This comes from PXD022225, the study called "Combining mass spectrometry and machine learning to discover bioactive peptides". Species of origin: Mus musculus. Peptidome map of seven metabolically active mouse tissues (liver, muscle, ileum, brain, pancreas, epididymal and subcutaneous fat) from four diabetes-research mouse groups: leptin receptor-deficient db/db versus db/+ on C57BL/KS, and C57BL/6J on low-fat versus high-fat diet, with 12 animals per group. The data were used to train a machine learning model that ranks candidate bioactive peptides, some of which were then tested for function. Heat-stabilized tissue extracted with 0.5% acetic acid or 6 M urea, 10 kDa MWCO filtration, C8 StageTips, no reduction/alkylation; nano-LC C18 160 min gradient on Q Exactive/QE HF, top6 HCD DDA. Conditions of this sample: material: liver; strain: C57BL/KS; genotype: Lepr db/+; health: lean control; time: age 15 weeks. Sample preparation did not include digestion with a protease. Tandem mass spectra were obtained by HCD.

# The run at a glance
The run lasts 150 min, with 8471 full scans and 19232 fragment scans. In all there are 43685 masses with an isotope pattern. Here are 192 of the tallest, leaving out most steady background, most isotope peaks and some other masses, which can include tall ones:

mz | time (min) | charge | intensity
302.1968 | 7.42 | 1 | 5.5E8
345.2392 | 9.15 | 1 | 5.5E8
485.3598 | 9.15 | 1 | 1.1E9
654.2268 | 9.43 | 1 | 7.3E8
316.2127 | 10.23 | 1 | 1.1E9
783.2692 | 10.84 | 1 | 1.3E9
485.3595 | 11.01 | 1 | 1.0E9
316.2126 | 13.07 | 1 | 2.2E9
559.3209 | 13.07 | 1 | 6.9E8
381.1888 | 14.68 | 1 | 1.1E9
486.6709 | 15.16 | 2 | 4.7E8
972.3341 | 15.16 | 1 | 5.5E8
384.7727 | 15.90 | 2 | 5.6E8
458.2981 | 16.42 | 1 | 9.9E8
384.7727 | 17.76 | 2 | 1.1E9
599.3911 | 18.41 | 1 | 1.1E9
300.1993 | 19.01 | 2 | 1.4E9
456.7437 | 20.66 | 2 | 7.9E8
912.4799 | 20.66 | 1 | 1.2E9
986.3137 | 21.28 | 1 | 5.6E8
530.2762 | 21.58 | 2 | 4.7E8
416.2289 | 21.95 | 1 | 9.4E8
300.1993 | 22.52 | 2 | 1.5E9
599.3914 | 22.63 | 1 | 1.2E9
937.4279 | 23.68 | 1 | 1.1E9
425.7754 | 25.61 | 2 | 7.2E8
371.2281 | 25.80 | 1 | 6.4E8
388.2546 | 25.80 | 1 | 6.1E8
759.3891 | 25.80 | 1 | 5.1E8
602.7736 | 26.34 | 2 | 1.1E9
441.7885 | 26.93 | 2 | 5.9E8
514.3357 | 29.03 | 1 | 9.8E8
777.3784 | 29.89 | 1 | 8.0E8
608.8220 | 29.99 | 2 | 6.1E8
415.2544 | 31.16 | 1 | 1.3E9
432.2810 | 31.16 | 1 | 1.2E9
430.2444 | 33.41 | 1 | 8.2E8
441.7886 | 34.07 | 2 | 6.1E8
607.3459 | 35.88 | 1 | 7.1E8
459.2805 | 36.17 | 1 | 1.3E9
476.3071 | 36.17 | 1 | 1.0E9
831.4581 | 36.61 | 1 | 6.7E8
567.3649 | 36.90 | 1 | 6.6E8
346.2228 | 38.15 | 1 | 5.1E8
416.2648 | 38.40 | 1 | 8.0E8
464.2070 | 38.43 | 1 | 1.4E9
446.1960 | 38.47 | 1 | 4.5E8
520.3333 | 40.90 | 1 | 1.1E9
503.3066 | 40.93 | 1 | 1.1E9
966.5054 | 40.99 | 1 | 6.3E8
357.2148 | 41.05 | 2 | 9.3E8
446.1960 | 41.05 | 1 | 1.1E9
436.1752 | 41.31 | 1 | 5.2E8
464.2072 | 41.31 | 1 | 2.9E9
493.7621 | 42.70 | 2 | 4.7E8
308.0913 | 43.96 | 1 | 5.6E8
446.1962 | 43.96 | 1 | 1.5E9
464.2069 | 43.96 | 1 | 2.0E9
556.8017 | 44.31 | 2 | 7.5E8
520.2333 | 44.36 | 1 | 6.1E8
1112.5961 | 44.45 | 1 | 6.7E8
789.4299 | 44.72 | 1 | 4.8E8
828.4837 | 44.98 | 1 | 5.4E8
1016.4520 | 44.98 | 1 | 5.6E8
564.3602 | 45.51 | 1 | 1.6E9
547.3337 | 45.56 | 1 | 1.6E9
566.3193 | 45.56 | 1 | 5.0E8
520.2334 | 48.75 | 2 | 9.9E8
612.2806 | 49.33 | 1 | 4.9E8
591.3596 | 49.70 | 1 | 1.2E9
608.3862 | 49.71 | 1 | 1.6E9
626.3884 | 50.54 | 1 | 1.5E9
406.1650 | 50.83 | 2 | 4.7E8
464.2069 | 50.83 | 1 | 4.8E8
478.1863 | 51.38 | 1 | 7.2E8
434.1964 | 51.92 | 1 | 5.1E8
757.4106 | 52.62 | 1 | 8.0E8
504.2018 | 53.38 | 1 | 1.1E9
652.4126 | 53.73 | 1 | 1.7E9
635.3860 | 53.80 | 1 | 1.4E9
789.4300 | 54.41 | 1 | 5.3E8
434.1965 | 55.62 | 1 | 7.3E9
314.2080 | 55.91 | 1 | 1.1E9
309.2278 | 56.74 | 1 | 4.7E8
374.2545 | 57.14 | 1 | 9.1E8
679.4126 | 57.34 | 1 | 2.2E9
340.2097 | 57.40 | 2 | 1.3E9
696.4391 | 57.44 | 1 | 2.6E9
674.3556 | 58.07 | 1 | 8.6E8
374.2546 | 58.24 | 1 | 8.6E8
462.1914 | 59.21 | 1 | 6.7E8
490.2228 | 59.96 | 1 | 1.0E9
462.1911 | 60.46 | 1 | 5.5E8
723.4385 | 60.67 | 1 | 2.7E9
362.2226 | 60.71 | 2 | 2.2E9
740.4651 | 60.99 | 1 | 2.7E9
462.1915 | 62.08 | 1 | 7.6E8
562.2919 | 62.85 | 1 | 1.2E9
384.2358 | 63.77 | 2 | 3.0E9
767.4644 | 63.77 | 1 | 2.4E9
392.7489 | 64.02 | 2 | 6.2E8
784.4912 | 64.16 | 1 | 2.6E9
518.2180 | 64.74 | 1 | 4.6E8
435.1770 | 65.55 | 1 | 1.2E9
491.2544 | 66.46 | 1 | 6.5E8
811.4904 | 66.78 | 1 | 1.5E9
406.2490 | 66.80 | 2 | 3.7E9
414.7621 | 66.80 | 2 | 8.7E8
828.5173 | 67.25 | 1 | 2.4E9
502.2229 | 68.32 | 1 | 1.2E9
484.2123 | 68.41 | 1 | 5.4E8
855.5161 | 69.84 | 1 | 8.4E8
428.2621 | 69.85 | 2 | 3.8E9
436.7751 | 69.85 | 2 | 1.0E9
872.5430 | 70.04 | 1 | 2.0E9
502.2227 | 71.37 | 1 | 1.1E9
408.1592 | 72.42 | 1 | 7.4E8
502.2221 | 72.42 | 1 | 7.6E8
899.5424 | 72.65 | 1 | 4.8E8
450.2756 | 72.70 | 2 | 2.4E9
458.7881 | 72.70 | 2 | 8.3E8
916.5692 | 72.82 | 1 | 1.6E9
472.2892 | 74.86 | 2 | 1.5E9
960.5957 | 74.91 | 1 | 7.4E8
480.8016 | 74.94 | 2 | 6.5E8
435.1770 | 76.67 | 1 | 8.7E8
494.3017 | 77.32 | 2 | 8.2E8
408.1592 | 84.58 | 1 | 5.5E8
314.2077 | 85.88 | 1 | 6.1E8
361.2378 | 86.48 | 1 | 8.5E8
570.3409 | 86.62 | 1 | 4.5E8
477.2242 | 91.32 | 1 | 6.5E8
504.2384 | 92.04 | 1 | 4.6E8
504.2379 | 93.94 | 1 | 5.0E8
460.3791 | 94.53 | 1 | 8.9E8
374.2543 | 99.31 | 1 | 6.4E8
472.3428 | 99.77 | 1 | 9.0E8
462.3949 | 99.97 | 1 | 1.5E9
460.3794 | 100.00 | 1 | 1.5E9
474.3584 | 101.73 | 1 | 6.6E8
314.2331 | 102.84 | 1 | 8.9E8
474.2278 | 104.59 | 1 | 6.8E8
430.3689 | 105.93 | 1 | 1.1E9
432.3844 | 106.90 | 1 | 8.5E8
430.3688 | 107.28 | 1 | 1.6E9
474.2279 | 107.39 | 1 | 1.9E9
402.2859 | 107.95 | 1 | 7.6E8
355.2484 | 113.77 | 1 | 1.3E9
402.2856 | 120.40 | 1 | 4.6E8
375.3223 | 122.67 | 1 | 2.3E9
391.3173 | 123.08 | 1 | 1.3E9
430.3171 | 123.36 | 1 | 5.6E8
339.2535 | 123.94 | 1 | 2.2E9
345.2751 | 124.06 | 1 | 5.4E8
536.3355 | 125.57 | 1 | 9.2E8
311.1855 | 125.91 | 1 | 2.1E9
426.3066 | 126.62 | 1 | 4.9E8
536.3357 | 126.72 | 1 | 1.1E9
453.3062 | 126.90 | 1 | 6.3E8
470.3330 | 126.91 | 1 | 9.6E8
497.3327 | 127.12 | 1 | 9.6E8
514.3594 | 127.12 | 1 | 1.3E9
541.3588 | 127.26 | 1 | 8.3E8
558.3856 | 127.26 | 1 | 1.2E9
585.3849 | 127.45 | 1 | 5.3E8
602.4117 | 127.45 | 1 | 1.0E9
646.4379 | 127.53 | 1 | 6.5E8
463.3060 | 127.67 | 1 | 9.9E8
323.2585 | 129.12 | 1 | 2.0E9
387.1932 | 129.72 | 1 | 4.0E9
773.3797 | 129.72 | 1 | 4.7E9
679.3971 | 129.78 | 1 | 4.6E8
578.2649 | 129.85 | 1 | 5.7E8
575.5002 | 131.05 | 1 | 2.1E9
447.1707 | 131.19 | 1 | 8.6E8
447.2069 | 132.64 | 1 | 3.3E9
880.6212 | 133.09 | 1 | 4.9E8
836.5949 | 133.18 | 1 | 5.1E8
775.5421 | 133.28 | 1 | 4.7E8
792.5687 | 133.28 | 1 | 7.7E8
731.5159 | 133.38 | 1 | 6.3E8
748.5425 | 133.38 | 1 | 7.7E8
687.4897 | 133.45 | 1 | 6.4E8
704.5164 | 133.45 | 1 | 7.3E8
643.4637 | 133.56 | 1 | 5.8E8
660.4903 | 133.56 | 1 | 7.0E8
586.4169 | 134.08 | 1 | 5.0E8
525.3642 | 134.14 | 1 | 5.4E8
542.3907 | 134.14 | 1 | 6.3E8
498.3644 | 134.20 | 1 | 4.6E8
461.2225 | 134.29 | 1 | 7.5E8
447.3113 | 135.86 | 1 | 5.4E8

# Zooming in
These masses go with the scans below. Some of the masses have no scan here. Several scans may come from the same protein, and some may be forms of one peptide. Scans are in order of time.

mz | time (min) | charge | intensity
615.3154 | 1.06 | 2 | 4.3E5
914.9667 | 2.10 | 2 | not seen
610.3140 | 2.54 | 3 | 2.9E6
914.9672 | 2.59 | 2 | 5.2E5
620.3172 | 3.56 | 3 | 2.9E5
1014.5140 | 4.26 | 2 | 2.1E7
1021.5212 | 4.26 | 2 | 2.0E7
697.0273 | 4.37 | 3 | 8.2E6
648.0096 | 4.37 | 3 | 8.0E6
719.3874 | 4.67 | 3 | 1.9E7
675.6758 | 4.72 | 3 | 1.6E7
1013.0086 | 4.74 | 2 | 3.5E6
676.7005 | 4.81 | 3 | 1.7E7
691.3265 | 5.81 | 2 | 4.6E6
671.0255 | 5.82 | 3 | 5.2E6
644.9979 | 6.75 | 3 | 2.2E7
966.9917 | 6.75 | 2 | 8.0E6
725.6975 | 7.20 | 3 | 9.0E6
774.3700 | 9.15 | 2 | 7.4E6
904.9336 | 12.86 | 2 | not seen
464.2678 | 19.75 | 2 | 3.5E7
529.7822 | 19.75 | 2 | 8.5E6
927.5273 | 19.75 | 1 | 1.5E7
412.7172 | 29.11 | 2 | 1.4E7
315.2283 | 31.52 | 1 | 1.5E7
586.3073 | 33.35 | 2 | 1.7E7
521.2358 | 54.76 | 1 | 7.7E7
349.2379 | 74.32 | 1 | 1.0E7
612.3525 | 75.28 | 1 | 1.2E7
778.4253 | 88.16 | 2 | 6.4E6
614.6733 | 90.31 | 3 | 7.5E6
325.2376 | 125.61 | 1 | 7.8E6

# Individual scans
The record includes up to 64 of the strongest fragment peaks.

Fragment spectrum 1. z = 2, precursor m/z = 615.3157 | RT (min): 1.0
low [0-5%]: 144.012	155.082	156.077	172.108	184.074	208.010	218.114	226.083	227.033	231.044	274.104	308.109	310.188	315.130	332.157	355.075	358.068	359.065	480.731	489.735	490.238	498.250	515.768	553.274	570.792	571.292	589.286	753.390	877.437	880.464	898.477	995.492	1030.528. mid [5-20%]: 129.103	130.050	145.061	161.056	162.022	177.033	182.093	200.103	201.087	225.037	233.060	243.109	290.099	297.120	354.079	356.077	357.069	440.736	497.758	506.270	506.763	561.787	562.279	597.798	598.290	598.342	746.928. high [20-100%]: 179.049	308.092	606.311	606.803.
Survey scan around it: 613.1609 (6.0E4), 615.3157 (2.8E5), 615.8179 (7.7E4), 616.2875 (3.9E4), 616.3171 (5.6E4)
Top hit: QAKKGEGAQNQA 0.90
Source protein: Ribosome-binding protein 1 (Rrbp1, Q99PL5)
Assignments:
mz,ion
218.11,y_2 +QA
332.16,y_3 +N
1030.53,y_10
515.77,y_10++
200.10,b_2 +QA
898.48,b_9
506.76,b_10++ +N
570.79,b_11++ +Q
201.09,y_2-NH3
315.13,y_3-NH3
182.09,b_2-H2O
310.19,b_3-H2O
753.39,b_8-NH3
880.46,b_9-H2O
440.74,b_9-H2O++
995.49,b_10-NH3
497.76,b_10-H2O++
498.25,b_10-NH3++
561.79,b_11-H2O++
562.28,b_11-NH3++
172.11,a_2
606.31,precursor-H2O++
606.80,precursor-NH3++
571.29,b_11++ isotope

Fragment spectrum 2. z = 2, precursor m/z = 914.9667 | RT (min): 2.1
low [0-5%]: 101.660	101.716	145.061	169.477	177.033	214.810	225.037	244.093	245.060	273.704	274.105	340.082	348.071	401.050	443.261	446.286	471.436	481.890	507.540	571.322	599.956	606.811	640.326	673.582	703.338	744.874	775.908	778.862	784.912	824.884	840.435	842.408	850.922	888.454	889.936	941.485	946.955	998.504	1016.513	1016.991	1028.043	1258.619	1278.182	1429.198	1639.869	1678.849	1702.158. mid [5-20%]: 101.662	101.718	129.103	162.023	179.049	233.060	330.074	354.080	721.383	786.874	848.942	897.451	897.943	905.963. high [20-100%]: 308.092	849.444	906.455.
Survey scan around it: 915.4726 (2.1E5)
Top hit: KKGEGAQNQGKKGEGAQN 0.99
Source protein: Ribosome-binding protein 1 (Rrbp1, Q99PL5)
Assignments:
mz,ion
703.34,y_7
888.45,y_9 +GK
1016.51,y_10 +Q
1258.62,y_12 +QN
786.87,y_16++
850.92,y_17++ +K
443.26,b_4
571.32,b_6 +GA
941.49,b_9 +QNQ
998.50,b_10 +G
784.91,b_16++
848.94,b_17++ +Q
244.09,y_2-NH3
842.41,y_17-NH3++
775.91,b_16-H2O++
840.44,b_17-NH3++
905.96,precursor-H2O++
906.46,precursor-NH3++
849.44,b_17++ isotope

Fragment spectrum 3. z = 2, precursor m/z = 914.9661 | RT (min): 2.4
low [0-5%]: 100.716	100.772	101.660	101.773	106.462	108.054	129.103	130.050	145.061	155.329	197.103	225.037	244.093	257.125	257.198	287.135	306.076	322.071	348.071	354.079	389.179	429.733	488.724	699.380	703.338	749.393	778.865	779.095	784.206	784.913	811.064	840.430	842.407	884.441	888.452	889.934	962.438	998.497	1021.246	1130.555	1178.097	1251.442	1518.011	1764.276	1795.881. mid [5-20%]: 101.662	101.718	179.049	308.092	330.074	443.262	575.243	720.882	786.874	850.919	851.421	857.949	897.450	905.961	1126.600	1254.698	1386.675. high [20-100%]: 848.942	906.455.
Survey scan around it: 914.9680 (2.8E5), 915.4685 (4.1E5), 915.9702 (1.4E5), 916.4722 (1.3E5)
The same precursor as scan 2 and at about the same time. Recurring here: that scan's b_4, b_10, b_16++, b_17++, y_7, y_9, y_16++ and y_17++.
Top hit: KKGEGAQNQGKKGEGAQN 0.99
Source protein: Ribosome-binding protein 1 (Rrbp1, Q99PL5)
Assignments:
mz,ion
389.18,y_4
575.24,y_6 +GE
703.34,y_7 +K
888.45,y_9 +GK
1130.56,y_11 +NQ
1386.68,y_14 +GAQ
786.87,y_16++ +GE
850.92,y_17++ +K
257.20,b_2 +KK
443.26,b_4 +GE
699.38,b_7 +GAQ
998.50,b_10 +NQG
1126.60,b_11 +K
1254.70,b_12 +K
720.88,b_14++ +GE
749.39,b_15++ +G
784.91,b_16++ +A
848.94,b_17++ +Q
244.09,y_2-NH3
842.41,y_17-NH3++
840.43,b_17-NH3++
905.96,precursor-H2O++
906.46,precursor-NH3++
257.13,GAQ internal
851.42,y_17++ isotope

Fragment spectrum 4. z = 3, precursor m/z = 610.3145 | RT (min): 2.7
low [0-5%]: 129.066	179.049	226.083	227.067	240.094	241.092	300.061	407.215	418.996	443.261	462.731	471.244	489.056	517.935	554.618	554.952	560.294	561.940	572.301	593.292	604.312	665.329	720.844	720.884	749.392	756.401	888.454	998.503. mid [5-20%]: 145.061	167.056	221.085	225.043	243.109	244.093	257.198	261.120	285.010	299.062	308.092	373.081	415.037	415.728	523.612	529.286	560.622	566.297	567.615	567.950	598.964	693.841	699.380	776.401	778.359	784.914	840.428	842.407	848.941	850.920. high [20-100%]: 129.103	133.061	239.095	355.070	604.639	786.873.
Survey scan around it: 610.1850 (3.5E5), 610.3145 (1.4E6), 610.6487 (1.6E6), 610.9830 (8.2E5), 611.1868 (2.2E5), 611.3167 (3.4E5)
The same neutral mass as scan 2, at another charge. Recurring here: that scan's b_4, b_10, b_16++, b_17++, y_9, y_16++ and y_17++.
Top hit: KKGEGAQNQGKKGEGAQN 0.98
Source protein: Ribosome-binding protein 1 (Rrbp1, Q99PL5)
Assignments:
mz,ion
133.06,y_1 +N
261.12,y_2 +Q
888.45,y_9
665.33,y_13++
693.84,y_14++ +G
786.87,y_16++ +GE
850.92,y_17++ +K
567.62,y_17+++
257.20,b_2 +KK
129.10,b_2++
443.26,b_4 +GE
699.38,b_7 +GAQ
407.22,b_8++ +N
471.24,b_9++ +Q
998.50,b_10 +G
720.88,b_14++
749.39,b_15++ +G
784.91,b_16++ +A
848.94,b_17++ +Q
243.11,y_2-H2O
244.09,y_2-NH3
778.36,y_16-NH3++
842.41,y_17-NH3++
462.73,b_9-NH3++
776.40,b_16-NH3++
840.43,b_17-NH3++
604.31,precursor-H2O+++
604.64,precursor-NH3+++
129.07,GA internal
567.95,y_17+++ isotope

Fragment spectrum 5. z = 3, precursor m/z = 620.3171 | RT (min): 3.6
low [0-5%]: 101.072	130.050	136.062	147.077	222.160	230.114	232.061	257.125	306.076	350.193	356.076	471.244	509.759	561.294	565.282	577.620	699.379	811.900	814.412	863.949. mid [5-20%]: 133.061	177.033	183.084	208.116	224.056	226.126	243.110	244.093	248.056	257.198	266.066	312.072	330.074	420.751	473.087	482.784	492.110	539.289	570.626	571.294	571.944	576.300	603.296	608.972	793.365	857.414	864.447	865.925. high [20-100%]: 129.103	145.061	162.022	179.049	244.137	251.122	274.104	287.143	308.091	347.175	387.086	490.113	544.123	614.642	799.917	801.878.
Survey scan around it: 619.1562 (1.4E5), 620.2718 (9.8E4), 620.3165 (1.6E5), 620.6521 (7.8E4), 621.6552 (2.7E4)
Top hit: KKGEGAQNQSKKGEGAQN 0.90
Source protein: Ribosome-binding protein 1 (Rrbp1, Q99PL5)
Assignments:
mz,ion
133.06,y_1 +N
801.88,y_16++
865.93,y_17++ +K
577.62,y_17+++
257.20,b_2 +KK
129.10,b_2++
699.38,b_7
350.19,b_7++
471.24,b_9++ +NQ
799.92,b_16++
863.95,b_17++ +Q
243.11,y_2-H2O
244.09,y_2-NH3
814.41,y_8-NH3
793.37,y_16-NH3++
857.41,y_17-NH3++
614.64,precursor-NH3+++
101.07,imm(Q)

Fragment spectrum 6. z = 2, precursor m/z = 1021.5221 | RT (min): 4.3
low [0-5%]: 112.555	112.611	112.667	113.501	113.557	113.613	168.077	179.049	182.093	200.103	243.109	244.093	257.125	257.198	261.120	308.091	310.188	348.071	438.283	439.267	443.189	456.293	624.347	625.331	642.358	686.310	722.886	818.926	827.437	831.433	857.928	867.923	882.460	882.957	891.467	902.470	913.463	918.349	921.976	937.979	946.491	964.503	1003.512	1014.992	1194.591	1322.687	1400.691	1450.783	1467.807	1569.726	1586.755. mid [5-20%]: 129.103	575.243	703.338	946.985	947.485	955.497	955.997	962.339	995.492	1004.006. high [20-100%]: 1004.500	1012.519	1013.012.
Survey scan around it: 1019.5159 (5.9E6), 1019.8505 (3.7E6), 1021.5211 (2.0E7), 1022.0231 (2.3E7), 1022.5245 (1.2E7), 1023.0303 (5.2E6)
Top hit: QAKKGEGAQNQAKKGEGAQN 0.99
Source protein: Ribosome-binding protein 1 (Rrbp1, Q99PL5)
Assignments:
mz,ion
261.12,y_2 +QN
575.24,y_6
703.34,y_7 +K
831.43,y_8 +K
902.47,y_9 +A
1400.69,y_14
1586.76,y_16 +GE
857.93,y_17++ +K
921.98,y_18++ +K
200.10,b_2 +QA
456.29,b_4 +KK
642.36,b_6 +GE
1012.52,b_10
1467.81,b_14
827.44,b_16++ +GE
891.47,b_18++ +GA
955.50,b_19++ +Q
243.11,y_2-H2O
244.09,y_2-NH3
686.31,y_7-NH3
1569.73,y_16-NH3
913.46,y_18-NH3++
182.09,b_2-H2O
310.19,b_3-H2O
438.28,b_4-H2O
439.27,b_4-NH3
624.35,b_6-H2O
625.33,b_6-NH3
995.49,b_10-NH3
1194.59,b_12-NH3
1322.69,b_13-NH3
1450.78,b_14-NH3
818.93,b_16-NH3++
882.46,b_18-H2O++
882.96,b_18-NH3++
946.49,b_19-H2O++
946.99,b_19-NH3++
1013.01,precursor-NH3++
257.13,GAQ internal
257.20,KK internal
947.49,b_19-NH3++ isotope
956.00,b_19++ isotope

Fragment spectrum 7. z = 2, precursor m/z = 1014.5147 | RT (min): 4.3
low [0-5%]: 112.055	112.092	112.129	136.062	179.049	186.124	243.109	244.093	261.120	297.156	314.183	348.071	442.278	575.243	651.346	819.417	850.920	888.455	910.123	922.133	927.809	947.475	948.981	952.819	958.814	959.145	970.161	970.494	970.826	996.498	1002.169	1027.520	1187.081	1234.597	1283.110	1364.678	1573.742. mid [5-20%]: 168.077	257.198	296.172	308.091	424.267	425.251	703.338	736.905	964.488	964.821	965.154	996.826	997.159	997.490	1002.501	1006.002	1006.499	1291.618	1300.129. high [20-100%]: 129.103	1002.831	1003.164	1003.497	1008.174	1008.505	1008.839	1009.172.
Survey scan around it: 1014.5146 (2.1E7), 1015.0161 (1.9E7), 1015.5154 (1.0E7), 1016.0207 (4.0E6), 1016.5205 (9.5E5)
Top hit: QGKKGEGAQNQAKKGEGAQN 0.90
Assignments:
mz,ion
261.12,y_2 +QN
575.24,y_6
703.34,y_7 +K
314.18,b_3 +QGK
442.28,b_4 +K
243.11,y_2-H2O
244.09,y_2-NH3
168.08,b_2-H2O
296.17,b_3-H2O
297.16,b_3-NH3
424.27,b_4-H2O
425.25,b_4-NH3
1006.00,precursor-NH3++
1006.50,precursor-NH3++ isotope

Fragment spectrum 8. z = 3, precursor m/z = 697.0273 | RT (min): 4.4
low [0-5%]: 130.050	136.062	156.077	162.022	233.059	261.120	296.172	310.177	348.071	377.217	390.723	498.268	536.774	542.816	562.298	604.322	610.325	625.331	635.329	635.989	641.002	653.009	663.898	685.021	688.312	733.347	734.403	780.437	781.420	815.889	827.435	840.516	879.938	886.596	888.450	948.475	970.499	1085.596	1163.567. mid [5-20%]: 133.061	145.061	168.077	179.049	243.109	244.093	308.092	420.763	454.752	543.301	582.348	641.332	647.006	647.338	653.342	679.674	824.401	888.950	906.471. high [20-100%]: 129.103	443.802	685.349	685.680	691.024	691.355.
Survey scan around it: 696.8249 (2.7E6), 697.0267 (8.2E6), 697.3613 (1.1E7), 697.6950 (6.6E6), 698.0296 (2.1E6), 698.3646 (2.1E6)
Top hit: QGKKAEGVQSQSKKGEGTQN 0.90
Source protein: Ribosome-binding protein 1 (Rrbp1, Q99PL5)
Assignments:
mz,ion
133.06,y_1 +N
261.12,y_2 +Q
733.35,y_7
948.48,y_9 +SK
1163.57,y_11 +SQ
824.40,y_16++
888.45,y_17++ +K
635.33,y_18+++ +K
243.11,y_2-H2O
244.09,y_2-NH3
815.89,y_16-NH3++
879.94,y_17-NH3++
168.08,b_2-H2O
296.17,b_3-H2O
625.33,b_6-NH3
780.44,b_8-H2O
781.42,b_8-NH3
390.72,b_8-H2O++
454.75,b_9-H2O++
498.27,b_10-H2O++
562.30,b_11-H2O++
734.40,b_14-NH3++
827.44,b_16-NH3++
906.47,b_18-NH3++
970.50,b_19-NH3++
691.02,precursor-H2O+++
691.36,precursor-NH3+++
888.95,y_17++ isotope

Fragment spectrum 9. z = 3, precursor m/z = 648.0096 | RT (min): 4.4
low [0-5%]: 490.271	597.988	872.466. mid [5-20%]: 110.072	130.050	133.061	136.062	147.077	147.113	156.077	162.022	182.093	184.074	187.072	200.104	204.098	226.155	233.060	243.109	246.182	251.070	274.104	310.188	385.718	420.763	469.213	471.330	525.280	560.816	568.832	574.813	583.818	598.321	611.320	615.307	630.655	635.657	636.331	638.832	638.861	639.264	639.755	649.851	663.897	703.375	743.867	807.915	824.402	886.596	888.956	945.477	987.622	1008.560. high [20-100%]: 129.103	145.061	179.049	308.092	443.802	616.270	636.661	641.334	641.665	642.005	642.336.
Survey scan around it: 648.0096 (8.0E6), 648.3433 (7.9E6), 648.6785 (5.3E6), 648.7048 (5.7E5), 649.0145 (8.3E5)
Top hit: QAKKGVEGAQNQGKKGEAN 0.90
Source protein: Ribosome-binding protein 1 (Rrbp1, Q99PL5)
Assignments:
mz,ion
133.06,y_1 +N
204.10,y_2 +A
703.38,y_7
945.48,y_9 +NQ
743.87,y_15++
807.92,y_16++ +K
200.10,b_2 +QA
187.07,y_2-NH3
182.09,b_2-H2O
310.19,b_3-H2O
490.27,b_10-H2O++
611.32,b_12-H2O++
642.01,precursor-H2O+++
642.34,precursor-NH3+++

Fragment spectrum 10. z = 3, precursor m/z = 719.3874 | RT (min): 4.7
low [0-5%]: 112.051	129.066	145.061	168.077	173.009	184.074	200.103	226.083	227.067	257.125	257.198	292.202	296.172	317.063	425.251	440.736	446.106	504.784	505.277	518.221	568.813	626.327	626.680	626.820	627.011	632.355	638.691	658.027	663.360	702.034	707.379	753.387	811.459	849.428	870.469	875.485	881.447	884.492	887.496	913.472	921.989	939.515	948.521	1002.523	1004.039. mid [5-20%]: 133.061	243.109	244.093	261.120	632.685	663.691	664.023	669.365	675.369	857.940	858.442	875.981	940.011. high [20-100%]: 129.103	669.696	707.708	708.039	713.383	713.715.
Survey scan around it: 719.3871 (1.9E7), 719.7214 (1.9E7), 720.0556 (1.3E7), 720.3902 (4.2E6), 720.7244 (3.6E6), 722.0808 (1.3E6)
Top hit: QGKKGEAAQKQDKKIEGAQN 0.90
Source protein: Ribosome-binding protein 1 (Rrbp1, Q99PL5)
Assignments:
mz,ion
133.06,y_1 +N
261.12,y_2 +Q
518.22,y_5 +EGA
887.50,y_8 +KKI
1002.52,y_9 +D
857.94,y_16++
921.99,y_17++ +K
884.49,b_16++
948.52,b_18++ +GA
243.11,y_2-H2O
244.09,y_2-NH3
870.47,y_8-NH3
849.43,y_16-NH3++
913.47,y_17-NH3++
168.08,b_2-H2O
296.17,b_3-H2O
425.25,b_4-NH3
753.39,b_8-NH3
881.45,b_9-NH3
440.74,b_9-H2O++
504.78,b_10-H2O++
505.28,b_10-NH3++
568.81,b_11-H2O++
626.33,b_12-H2O++
626.82,b_12-NH3++
811.46,b_15-NH3++
875.49,b_16-H2O++
875.98,b_16-NH3++
939.52,b_18-H2O++
940.01,b_18-NH3++
1004.04,b_19-NH3++
713.38,precursor-H2O+++
713.72,precursor-NH3+++
129.07,GA internal
200.10,AQ internal
257.13,GAQ internal
257.20,KK internal
858.44,y_16++ isotope

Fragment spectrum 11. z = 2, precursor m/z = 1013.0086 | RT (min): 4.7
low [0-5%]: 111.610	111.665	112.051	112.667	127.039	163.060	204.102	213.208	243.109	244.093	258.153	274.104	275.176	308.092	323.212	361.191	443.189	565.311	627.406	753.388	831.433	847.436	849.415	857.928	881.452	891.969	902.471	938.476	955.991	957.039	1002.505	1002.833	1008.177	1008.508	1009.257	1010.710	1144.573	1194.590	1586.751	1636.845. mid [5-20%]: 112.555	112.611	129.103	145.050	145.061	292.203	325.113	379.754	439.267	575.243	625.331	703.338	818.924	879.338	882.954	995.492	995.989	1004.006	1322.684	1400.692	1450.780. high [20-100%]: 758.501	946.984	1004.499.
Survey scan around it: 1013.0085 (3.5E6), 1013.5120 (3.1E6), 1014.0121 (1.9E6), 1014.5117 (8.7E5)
Compared with scan 6, the neutral mass is about 17.03 Da lighter. The peaks in common include that scan's y_6, y_7, y_8, y_9, y_14, y_16 and y_17++. Moved by the same mass, divided by the ion's charge: that scan's b_4 to 439.27, b_6 to 625.33, b_10 to 995.49, b_14 to 1450.78, b_16++ to 818.92.
Top hit: (-17.03)-QAKKGEGAQNQAKKGEGAQN 0.99
Source protein: Ribosome-binding protein 1 (Rrbp1, Q99PL5)
Assignments:
mz,ion
575.24,y_6
703.34,y_7 +K
831.43,y_8 +K
902.47,y_9 +A
1144.57,y_11 +NQ
1400.69,y_14 +GAQ
1586.75,y_16 +GE
857.93,y_17++ +K
439.27,b_4
625.33,b_6 +GE
753.39,b_8 +GA
881.45,b_9 +Q
995.49,b_10 +N
1194.59,b_12 +QA
1322.68,b_13 +K
1450.78,b_14 +K
1636.85,b_16 +GE
818.92,b_16++
847.44,b_17++ +G
882.95,b_18++ +A
946.98,b_19++ +Q
243.11,y_2-H2O
244.09,y_2-NH3
849.42,y_17-NH3++
938.48,b_19-NH3++
1004.01,precursor-H2O++
1004.50,precursor-NH3++

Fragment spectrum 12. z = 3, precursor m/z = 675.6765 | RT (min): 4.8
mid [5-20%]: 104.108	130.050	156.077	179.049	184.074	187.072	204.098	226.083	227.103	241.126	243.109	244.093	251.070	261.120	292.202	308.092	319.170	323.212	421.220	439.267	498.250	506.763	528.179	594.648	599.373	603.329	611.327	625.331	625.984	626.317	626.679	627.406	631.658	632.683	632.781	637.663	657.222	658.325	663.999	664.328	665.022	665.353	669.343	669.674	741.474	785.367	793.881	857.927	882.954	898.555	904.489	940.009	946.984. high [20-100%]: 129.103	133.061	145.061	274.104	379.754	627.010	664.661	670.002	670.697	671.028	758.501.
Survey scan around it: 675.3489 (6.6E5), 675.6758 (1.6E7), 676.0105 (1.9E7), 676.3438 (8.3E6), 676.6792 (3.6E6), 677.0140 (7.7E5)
Same neutral mass as scan 11, in a different charge state and at about the same time. Recurring here: scan 11's b_4, b_6, b_18++, b_19++ and y_17++.
Top hit: (-17.03)-QAKKGEGAQNQAKKGEGAQN 0.90
Source protein: Ribosome-binding protein 1 (Rrbp1, Q99PL5)
Assignments:
mz,ion
133.06,y_1 +N
261.12,y_2 +Q
793.88,y_16++
857.93,y_17++ +K
439.27,b_4
625.33,b_6 +GE
498.25,b_10++
882.95,b_18++
946.98,b_19++ +Q
243.11,y_2-H2O
244.09,y_2-NH3
506.76,y_10-H2O++
785.37,y_16-NH3++
669.67,precursor-H2O+++
670.00,precursor-NH3+++

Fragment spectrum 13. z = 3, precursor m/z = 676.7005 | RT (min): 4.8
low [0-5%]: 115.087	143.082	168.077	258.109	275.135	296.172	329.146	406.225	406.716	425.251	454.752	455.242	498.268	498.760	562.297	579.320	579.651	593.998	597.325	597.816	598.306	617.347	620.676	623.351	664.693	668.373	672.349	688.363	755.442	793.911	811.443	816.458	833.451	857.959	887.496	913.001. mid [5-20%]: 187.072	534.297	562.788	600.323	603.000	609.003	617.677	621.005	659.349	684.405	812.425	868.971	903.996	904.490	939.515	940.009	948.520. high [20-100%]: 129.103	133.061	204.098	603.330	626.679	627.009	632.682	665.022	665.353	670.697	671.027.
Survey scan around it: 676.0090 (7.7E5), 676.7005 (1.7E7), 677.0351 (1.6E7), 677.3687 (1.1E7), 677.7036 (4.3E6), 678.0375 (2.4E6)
Top hit: QGKKKDGSPSQAKKVDAAAN 0.99
Source protein: Ribosome-binding protein 1 (Rrbp1, Q99PL5)
Assignments:
mz,ion
133.06,y_1 +N
204.10,y_2 +A
275.14,y_3 +A
688.36,y_7
816.46,y_8 +K
887.50,y_9 +A
600.32,y_12++ +PSQ
672.35,y_14++ +GS
793.91,y_16++ +KD
857.96,y_17++ +K
913.00,b_18++
948.52,b_19++ +A
187.07,y_2-NH3
258.11,y_3-NH3
329.15,y_4-NH3
168.08,b_2-H2O
296.17,b_3-H2O
425.25,b_4-NH3
668.37,b_6-NH3
811.44,b_8-H2O
812.43,b_8-NH3
406.23,b_8-H2O++
406.72,b_8-NH3++
454.75,b_9-H2O++
455.24,b_9-NH3++
498.27,b_10-H2O++
498.76,b_10-NH3++
562.30,b_11-H2O++
562.79,b_11-NH3++
597.82,b_12-H2O++
598.31,b_12-NH3++
833.45,b_16-NH3++
868.97,b_17-NH3++
904.00,b_18-H2O++
904.49,b_18-NH3++
939.52,b_19-H2O++
940.01,b_19-NH3++
670.70,precursor-H2O+++
671.03,precursor-NH3+++
115.09,AA-CO internal
143.08,AA internal

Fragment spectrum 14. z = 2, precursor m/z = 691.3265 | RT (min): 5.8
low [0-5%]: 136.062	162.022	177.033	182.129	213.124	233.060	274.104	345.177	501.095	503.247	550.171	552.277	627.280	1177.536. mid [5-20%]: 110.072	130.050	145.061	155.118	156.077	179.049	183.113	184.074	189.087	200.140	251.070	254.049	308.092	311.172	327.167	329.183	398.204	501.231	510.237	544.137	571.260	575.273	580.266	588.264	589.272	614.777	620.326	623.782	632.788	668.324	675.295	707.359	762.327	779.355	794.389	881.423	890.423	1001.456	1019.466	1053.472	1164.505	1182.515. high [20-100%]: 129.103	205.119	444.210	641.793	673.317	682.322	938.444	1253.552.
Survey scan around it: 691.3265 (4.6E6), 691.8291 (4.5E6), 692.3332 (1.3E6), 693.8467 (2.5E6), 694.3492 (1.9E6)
Top hit: KAEDGSSSKEGTSV 0.99
Source protein: Ribosome-binding protein 1 (Rrbp1, Q99PL5)
Assignments:
mz,ion
205.12,y_2 +SV
620.33,y_6
707.36,y_7 +S
794.39,y_8 +S
881.42,y_9 +S
938.44,y_10 +G
1053.47,y_11 +D
1182.52,y_12 +E
1253.55,y_13 +A
627.28,y_13++
200.14,b_2 +KA
329.18,b_3 +E
444.21,b_4 +D
501.23,b_5 +G
588.26,b_6 +S
675.30,b_7 +S
762.33,b_8 +S
890.42,b_9 +K
1019.47,b_10 +E
510.24,b_10++
1177.54,b_12 +GT
589.27,b_12++
632.79,b_13++ +S
345.18,y_4-H2O
1164.51,y_12-H2O
182.13,b_2-H2O
183.11,b_2-NH3
311.17,b_3-H2O
1001.46,b_10-H2O
580.27,b_12-H2O++
623.78,b_13-H2O++
682.32,precursor-H2O++
145.06,GS internal
189.09,TS internal

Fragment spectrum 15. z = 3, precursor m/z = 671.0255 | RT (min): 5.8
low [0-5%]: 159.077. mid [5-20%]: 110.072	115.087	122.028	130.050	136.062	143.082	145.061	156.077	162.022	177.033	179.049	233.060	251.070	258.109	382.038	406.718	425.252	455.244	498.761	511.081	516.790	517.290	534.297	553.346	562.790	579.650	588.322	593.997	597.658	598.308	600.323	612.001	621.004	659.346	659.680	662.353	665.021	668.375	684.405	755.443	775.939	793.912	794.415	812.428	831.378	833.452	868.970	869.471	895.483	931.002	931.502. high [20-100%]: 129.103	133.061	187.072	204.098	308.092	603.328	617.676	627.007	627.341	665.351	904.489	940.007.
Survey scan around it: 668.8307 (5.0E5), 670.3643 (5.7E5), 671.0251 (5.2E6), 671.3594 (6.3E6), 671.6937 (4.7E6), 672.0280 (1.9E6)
Against scan 13, the neutral mass is about 17.03 Da lighter. Recurring here: that scan's y_1, y_2, y_12++ and y_16++. Shifted by that mass, divided by the ion's charge: that scan's b_18++ to 904.49, b_19++ to 940.01.
Top hit: (-17.03)-QGKKKDGSPSQAKKVDAAAN 0.99
Source protein: Ribosome-binding protein 1 (Rrbp1, Q99PL5)
Assignments:
mz,ion
133.06,y_1 +N
204.10,y_2 +A
600.32,y_12++
793.91,y_16++
425.25,b_4
553.35,b_5 +K
668.38,b_6 +D
812.43,b_8 +GS
406.72,b_8++
455.24,b_9++ +P
498.76,b_10++ +S
562.79,b_11++ +Q
598.31,b_12++ +A
662.35,b_13++ +K
775.94,b_15++ +KV
833.45,b_16++ +D
868.97,b_17++ +A
904.49,b_18++ +A
940.01,b_19++ +A
187.07,y_2-NH3
258.11,y_3-NH3
794.42,b_8-H2O
895.48,b_18-H2O++
931.00,b_19-H2O++
931.50,b_19-NH3++
665.02,precursor-H2O+++
665.35,precursor-NH3+++
115.09,AA-CO internal
143.08,AA internal
145.06,GS internal
869.47,b_17++ isotope

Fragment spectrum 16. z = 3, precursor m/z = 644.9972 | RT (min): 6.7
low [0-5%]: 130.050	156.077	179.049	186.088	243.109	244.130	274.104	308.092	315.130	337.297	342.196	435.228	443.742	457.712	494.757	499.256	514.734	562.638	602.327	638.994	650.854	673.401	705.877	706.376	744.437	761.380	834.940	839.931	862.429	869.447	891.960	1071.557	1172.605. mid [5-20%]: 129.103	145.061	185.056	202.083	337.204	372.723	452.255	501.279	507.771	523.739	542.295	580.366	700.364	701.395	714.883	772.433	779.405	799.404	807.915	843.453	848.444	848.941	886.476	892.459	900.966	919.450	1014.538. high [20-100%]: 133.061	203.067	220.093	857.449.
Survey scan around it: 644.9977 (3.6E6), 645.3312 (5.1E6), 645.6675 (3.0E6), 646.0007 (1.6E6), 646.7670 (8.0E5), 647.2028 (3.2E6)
Top hit: RKTDTVANQGTKQEGVSN 0.99
Source protein: Ribosome-binding protein 1 (Rrbp1, Q99PL5)
Assignments:
mz,ion
133.06,y_1 +N
220.09,y_2 +S
761.38,y_7
862.43,y_8 +T
919.45,y_9 +G
501.28,b_4
602.33,b_5 +T
701.40,b_6 +V
772.43,b_7 +A
886.48,b_8 +N
443.74,b_8++
1014.54,b_9 +Q
507.77,b_9++
1071.56,b_10 +G
1172.61,b_11 +T
650.85,b_12++ +K
714.88,b_13++ +Q
779.41,b_14++ +E
807.92,b_15++ +G
857.45,b_16++ +V
900.97,b_17++ +S
202.08,y_2-H2O
203.07,y_2-NH3
342.20,b_6-H2O++
869.45,b_8-NH3
435.23,b_8-NH3++
499.26,b_9-NH3++
705.88,b_13-H2O++
706.38,b_13-NH3++
799.40,b_15-NH3++
848.44,b_16-H2O++
848.94,b_16-NH3++
891.96,b_17-H2O++
892.46,b_17-NH3++
673.40,a_6
744.44,a_7
638.99,precursor-H2O+++
186.09,AN internal
243.11,NQ internal
244.13,GVS internal
315.13,QEG internal

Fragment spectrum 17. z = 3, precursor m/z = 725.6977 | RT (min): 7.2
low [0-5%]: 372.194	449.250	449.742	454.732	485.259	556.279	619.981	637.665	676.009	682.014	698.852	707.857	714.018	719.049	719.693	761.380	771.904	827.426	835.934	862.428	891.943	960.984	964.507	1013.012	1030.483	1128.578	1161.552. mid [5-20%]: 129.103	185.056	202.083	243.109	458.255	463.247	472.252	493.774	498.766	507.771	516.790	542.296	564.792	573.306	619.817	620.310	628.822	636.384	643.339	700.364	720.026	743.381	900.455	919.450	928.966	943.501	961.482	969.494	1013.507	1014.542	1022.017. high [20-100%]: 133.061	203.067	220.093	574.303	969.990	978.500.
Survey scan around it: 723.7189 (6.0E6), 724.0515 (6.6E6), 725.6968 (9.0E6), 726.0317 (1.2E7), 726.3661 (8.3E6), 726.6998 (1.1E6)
Compared with scan 16, the neutral mass is about 242.10 Da heavier. Shared peaks include scan 16's y_1, y_2, y_7, y_8 and y_9. Moved by the same mass, divided by the ion's charge: scan 16's b_4 to 743.38 (b_6 here), b_6 to 943.50 (b_8 here), b_7 to 1014.54 (b_9 here), b_8 to 1128.58 (b_10 here), b_8++ to 564.79 (b_10++ here).
Top hit: QNRKTDTVANQGTKQEGVSN 0.98
Source protein: Ribosome-binding protein 1 (Rrbp1, Q99PL5)
Assignments:
mz,ion
133.06,y_1 +N
220.09,y_2 +S
761.38,y_7
862.43,y_8 +T
919.45,y_9 +G
1161.55,y_11 +NQ
243.11,b_2 +QN
743.38,b_6
372.19,b_6++
943.50,b_8 +TV
472.25,b_8++
1014.54,b_9 +A
507.77,b_9++
1128.58,b_10 +N
564.79,b_10++
628.82,b_11++ +Q
707.86,b_13++ +GT
771.90,b_14++ +K
835.93,b_15++ +Q
900.46,b_16++ +E
928.97,b_17++ +G
978.50,b_18++ +V
1022.02,b_19++ +S
202.08,y_2-H2O
203.07,y_2-NH3
1030.48,y_10-NH3
463.25,b_8-H2O++
498.77,b_9-H2O++
556.28,b_10-NH3++
619.82,b_11-H2O++
620.31,b_11-NH3++
698.85,b_13-H2O++
827.43,b_15-NH3++
891.94,b_16-NH3++
969.49,b_18-H2O++
969.99,b_18-NH3++
1013.01,b_19-H2O++
1013.51,b_19-NH3++
719.69,precursor-H2O+++
720.03,precursor-NH3+++

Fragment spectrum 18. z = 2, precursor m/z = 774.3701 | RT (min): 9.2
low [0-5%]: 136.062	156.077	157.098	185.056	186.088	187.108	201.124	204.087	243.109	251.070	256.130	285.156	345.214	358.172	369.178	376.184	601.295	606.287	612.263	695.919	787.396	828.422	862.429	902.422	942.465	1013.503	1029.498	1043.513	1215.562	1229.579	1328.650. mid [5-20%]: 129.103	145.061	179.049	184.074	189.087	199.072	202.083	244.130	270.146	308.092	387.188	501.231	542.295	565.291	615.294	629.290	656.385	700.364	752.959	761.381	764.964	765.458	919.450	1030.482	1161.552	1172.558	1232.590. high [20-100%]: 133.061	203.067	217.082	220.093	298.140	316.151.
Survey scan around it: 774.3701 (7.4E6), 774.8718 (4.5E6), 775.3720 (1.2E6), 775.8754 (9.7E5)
Compared with scan 16, the neutral mass is about 385.24 Da lighter. Shared peaks include scan 16's y_1, y_2, y_7, y_8 and y_9. Moved by the same mass: scan 16's b_5 to 217.08 (b_2 here), b_6 to 316.15 (b_3 here), b_7 to 387.19 (b_4 here), b_8 to 501.23 (b_5 here), b_9 to 629.29 (b_6 here).
Top hit: DTVANQGTKQEGVSN 0.99
Source protein: Ribosome-binding protein 1 (Rrbp1, Q99PL5)
Assignments:
mz,ion
133.06,y_1 +N
220.09,y_2 +S
376.18,y_4 +GV
761.38,y_7 +KQE
862.43,y_8 +T
919.45,y_9 +G
1161.55,y_11 +NQ
1232.59,y_12 +A
217.08,b_2 +DT
316.15,b_3 +V
387.19,b_4 +A
501.23,b_5 +N
629.29,b_6 +Q
1043.51,b_10
1172.56,b_11 +E
1229.58,b_12 +G
615.29,b_12++
1328.65,b_13 +V
202.08,y_2-H2O
203.07,y_2-NH3
358.17,y_4-H2O
902.42,y_9-NH3
1029.50,y_10-H2O
1030.48,y_10-NH3
1215.56,y_12-NH3
199.07,b_2-H2O
298.14,b_3-H2O
369.18,b_4-H2O
612.26,b_6-NH3
606.29,b_12-H2O++
189.09,a_2
601.30,a_6
129.10,GV-CO internal
157.10,GV internal
186.09,AN internal
187.11,VS internal
201.12,TV internal
243.11,NQ internal
244.13,GVS internal
285.16,VAN internal

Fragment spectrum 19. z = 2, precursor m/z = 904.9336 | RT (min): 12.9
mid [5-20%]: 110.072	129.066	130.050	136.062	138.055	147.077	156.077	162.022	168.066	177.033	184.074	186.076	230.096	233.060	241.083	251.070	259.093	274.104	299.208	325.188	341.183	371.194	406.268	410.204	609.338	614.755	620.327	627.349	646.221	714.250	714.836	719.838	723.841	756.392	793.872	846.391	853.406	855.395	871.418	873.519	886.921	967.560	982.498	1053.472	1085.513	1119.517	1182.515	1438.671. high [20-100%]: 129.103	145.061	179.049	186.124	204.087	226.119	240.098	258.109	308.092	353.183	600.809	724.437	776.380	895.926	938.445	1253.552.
Against scan 14, this peptide measures about 427.21 Da heavier. The peaks in common include that scan's y_6, y_10, y_11, y_12 and y_13. Moved by the same mass, divided by the ion's charge: scan 14's b_2 to 627.35 (b_6 here), b_3 to 756.39 (b_7 here), b_4 to 871.42 (b_8 here), b_10++ to 723.84 (b_14++ here), b_13++ to 846.39 (b_17++ here).
Top hit: EQLGKAEDGSSSKEGTSV 0.99
Source protein: Ribosome-binding protein 1 (Rrbp1, Q99PL5)
Assignments:
mz,ion
620.33,y_6
938.45,y_10
1053.47,y_11 +D
1182.52,y_12 +E
1253.55,y_13 +A
1438.67,y_15 +GK
719.84,y_15++
776.38,y_16++ +L
258.11,b_2 +EQ
371.19,b_3 +L
627.35,b_6 +GKA
756.39,b_7 +E
871.42,b_8 +D
723.84,b_14++
846.39,b_17++ +GTS
240.10,b_2-H2O
241.08,b_2-NH3
353.18,b_3-H2O
410.20,b_4-H2O
609.34,b_6-H2O
853.41,b_8-H2O
714.84,b_14-H2O++
793.87,b_16-H2O++
895.93,precursor-H2O++
145.06,GS internal
186.12,GK internal
299.21,LGK internal

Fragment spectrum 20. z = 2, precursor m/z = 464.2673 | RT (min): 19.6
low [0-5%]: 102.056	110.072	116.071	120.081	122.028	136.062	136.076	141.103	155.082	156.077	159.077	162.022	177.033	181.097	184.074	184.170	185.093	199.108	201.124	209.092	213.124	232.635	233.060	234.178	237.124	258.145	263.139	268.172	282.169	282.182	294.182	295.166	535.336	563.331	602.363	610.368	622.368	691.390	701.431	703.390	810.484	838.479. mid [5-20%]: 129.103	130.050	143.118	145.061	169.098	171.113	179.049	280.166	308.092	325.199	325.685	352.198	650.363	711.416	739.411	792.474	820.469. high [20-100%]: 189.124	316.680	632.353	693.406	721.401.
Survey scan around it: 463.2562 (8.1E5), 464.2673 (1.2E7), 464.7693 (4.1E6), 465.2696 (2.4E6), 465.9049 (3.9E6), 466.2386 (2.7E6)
Top hit: EPVRVSAVA 0.99
Source protein: Ribosome-binding protein 1 (Rrbp1, Q99PL5)
Assignments:
mz,ion
189.12,y_2 +VA
602.36,y_6
701.43,y_7 +V
739.41,b_7
838.48,b_8 +V
171.11,y_2-H2O
209.09,b_2-H2O
232.64,b_4-H2O++
563.33,b_5-H2O
282.17,b_5-H2O++
650.36,b_6-H2O
325.69,b_6-H2O++
721.40,b_7-H2O
820.47,b_8-H2O
102.06,a_1
199.11,a_2
711.42,a_7
810.48,a_8
258.15,VSA internal
610.37,PVRVSA internal

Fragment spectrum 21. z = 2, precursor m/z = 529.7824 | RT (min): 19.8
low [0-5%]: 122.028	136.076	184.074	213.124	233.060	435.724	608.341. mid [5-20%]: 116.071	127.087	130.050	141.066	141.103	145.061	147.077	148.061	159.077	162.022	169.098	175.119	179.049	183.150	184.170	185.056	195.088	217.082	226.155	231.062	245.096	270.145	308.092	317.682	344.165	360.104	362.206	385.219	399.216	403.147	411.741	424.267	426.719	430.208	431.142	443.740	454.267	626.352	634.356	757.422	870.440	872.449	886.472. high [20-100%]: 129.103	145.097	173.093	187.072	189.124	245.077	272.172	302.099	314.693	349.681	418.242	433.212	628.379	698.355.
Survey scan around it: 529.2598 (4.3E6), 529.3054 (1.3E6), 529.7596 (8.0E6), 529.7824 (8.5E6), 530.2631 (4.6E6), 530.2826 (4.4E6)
Top hit: ATPKEVPM(+15.99)VA 0.98
Source protein: Ribosome-binding protein 1 (Rrbp1, Q99PL5)
Assignments:
mz,ion
189.12,y_2 +VA
433.21,y_4 +PM(+15.99)
886.47,y_8
443.74,y_8++
173.09,b_2 +AT
270.15,b_3 +P
626.35,b_6 +KEV
362.21,b_7++ +P
870.44,b_8 +M(+15.99)
435.72,b_8++
411.74,y_8-CH4SO++
608.34,b_6-H2O
426.72,b_8-H2O++
145.10,a_2
344.17,VPM(+15.99) internal
454.27,PKEV internal
698.36,PKEVPM(+15.99) internal

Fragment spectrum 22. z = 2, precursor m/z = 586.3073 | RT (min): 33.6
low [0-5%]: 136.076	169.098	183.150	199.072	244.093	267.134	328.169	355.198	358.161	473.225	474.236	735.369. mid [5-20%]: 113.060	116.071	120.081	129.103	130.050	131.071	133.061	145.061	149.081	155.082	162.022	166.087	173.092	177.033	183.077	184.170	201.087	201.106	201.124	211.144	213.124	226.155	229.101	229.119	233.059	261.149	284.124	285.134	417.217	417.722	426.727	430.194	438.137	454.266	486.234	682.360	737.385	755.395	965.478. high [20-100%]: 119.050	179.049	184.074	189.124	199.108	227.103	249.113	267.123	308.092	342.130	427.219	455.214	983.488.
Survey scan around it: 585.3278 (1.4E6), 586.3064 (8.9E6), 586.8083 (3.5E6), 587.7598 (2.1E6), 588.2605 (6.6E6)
Top hit: EATPKEVPMVA 0.75
Source protein: Ribosome-binding protein 1 (Rrbp1, Q99PL5), if the peptide is right
Assignments:
mz,ion
189.12,y_2 +VA
417.22,y_4 +PM
201.09,b_2 +EA
755.40,b_7
426.73,b_8++ +P
983.49,b_9 +M
183.08,b_2-H2O
284.12,b_3-H2O
737.39,b_7-H2O
417.72,b_8-H2O++
965.48,b_9-H2O
173.09,a_2

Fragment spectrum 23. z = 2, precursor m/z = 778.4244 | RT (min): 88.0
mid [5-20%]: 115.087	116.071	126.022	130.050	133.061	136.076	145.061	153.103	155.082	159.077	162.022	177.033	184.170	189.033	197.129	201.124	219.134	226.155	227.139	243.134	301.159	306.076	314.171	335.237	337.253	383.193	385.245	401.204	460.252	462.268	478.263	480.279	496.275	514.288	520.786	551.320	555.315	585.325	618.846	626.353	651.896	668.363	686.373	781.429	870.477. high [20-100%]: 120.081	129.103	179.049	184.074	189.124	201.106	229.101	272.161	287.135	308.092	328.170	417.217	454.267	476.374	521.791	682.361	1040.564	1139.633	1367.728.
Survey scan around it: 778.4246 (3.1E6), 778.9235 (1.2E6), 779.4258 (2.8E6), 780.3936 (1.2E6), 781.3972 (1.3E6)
Top hit: SAILEATPKEVPMVA 0.99
Source protein: Ribosome-binding protein 1 (Rrbp1, Q99PL5)
Assignments:
mz,ion
189.12,y_2 +VA
417.22,y_4 +PM
870.48,y_8
159.08,b_2 +SA
272.16,b_3 +I
385.25,b_4 +L
514.29,b_5 +E
585.33,b_6 +A
686.37,b_7 +T
1040.56,b_10 +PKE
520.79,b_10++
1139.63,b_11 +V
618.85,b_12++ +P
1367.73,b_13 +M
496.28,b_5-H2O
668.36,b_7-H2O
314.17,LEA internal
328.17,VPM internal
454.27,PKEV internal
551.32,PKEVP internal
682.36,PKEVPM internal

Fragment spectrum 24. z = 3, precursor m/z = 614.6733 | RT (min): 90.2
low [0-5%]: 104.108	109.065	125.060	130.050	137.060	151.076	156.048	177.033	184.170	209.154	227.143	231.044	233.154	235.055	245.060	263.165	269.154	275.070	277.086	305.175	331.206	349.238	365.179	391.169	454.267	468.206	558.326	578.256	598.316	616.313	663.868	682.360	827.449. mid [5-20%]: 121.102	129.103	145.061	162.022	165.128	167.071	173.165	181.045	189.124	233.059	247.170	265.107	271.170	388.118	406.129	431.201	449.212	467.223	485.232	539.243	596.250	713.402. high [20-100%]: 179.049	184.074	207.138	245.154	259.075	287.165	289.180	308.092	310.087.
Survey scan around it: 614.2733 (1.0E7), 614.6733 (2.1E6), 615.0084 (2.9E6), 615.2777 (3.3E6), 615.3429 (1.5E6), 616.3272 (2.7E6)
Compared with scan 23, this peptide measures about 286.16 Da heavier. The peaks in common include scan 23's y_2. Moved by the same mass, divided by the ion's charge: that scan's b_3 to 558.33 (b_6 here), b_10++ to 663.87 (b_13++ here).
Top hit: ASKSAILEATPKEVPMVA 0.60
Source protein: Ribosome-binding protein 1 (Rrbp1, Q99PL5), if the peptide is right
Assignments:
mz,ion
189.12,y_2 +VA
558.33,b_6
663.87,b_13++
713.40,b_14++ +V
827.45,b_16++ +PM

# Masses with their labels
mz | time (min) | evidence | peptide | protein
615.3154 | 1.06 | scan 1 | QAKKGEGAQNQA | Rrbp1
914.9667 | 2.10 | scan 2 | KKGEGAQNQGKKGEGAQN | Rrbp1
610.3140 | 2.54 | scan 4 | KKGEGAQNQGKKGEGAQN | Rrbp1
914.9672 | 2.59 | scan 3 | KKGEGAQNQGKKGEGAQN | Rrbp1
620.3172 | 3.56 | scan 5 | KKGEGAQNQSKKGEGAQN | Rrbp1
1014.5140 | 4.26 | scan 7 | QGKKGEGAQNQAKKGEGAQN | -
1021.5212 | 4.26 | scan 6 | QAKKGEGAQNQAKKGEGAQN | Rrbp1
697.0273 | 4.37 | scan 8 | QGKKAEGVQSQSKKGEGTQN | Rrbp1
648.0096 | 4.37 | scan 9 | QAKKGVEGAQNQGKKGEAN | Rrbp1
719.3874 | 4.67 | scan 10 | QGKKGEAAQKQDKKIEGAQN | Rrbp1
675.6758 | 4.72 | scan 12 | (-17.03)-QAKKGEGAQNQAKKGEGAQN | Rrbp1
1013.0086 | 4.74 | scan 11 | (-17.03)-QAKKGEGAQNQAKKGEGAQN | Rrbp1
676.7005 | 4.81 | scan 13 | QGKKKDGSPSQAKKVDAAAN | Rrbp1
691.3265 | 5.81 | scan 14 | KAEDGSSSKEGTSV | Rrbp1
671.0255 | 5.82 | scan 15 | (-17.03)-QGKKKDGSPSQAKKVDAAAN | Rrbp1
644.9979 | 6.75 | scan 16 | RKTDTVANQGTKQEGVSN | Rrbp1
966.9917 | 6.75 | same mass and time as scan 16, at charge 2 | RKTDTVANQGTKQEGVSN | Rrbp1
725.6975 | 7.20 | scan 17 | QNRKTDTVANQGTKQEGVSN | Rrbp1
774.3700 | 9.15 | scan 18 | DTVANQGTKQEGVSN | Rrbp1
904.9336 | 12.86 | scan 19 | EQLGKAEDGSSSKEGTSV | Rrbp1
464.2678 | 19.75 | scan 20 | EPVRVSAVA | Rrbp1
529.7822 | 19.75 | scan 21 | ATPKEVPM(+15.99)VA | Rrbp1
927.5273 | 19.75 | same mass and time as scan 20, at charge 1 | EPVRVSAVA | Rrbp1
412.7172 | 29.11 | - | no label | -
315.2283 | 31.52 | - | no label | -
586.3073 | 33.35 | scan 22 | EATPKEVPMVA (uncertain) | Rrbp1, if the peptide is right
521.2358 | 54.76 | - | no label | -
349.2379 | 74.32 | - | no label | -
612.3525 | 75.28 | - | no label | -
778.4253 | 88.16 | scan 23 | SAILEATPKEVPMVA | Rrbp1
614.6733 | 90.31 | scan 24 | ASKSAILEATPKEVPMVA (uncertain) | Rrbp1, if the peptide is right
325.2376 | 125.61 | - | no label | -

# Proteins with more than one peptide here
- Scans 1, 2, 3, 4, 5, 6, 8, 9, 10, 11, 12, 13, 14, 15, 16, 17, 18, 19, 20, 21 and 23: 16 peptides of Ribosome-binding protein 1 (Rrbp1, Q99PL5). These scans cover residues 98-106, 167-181, 209-246, 319-336, 377-395, 418-437, 699-718, 739-758, 779-798 and 1588-1605 of its 1605 residues. Scans 22 and 24 may belong here too.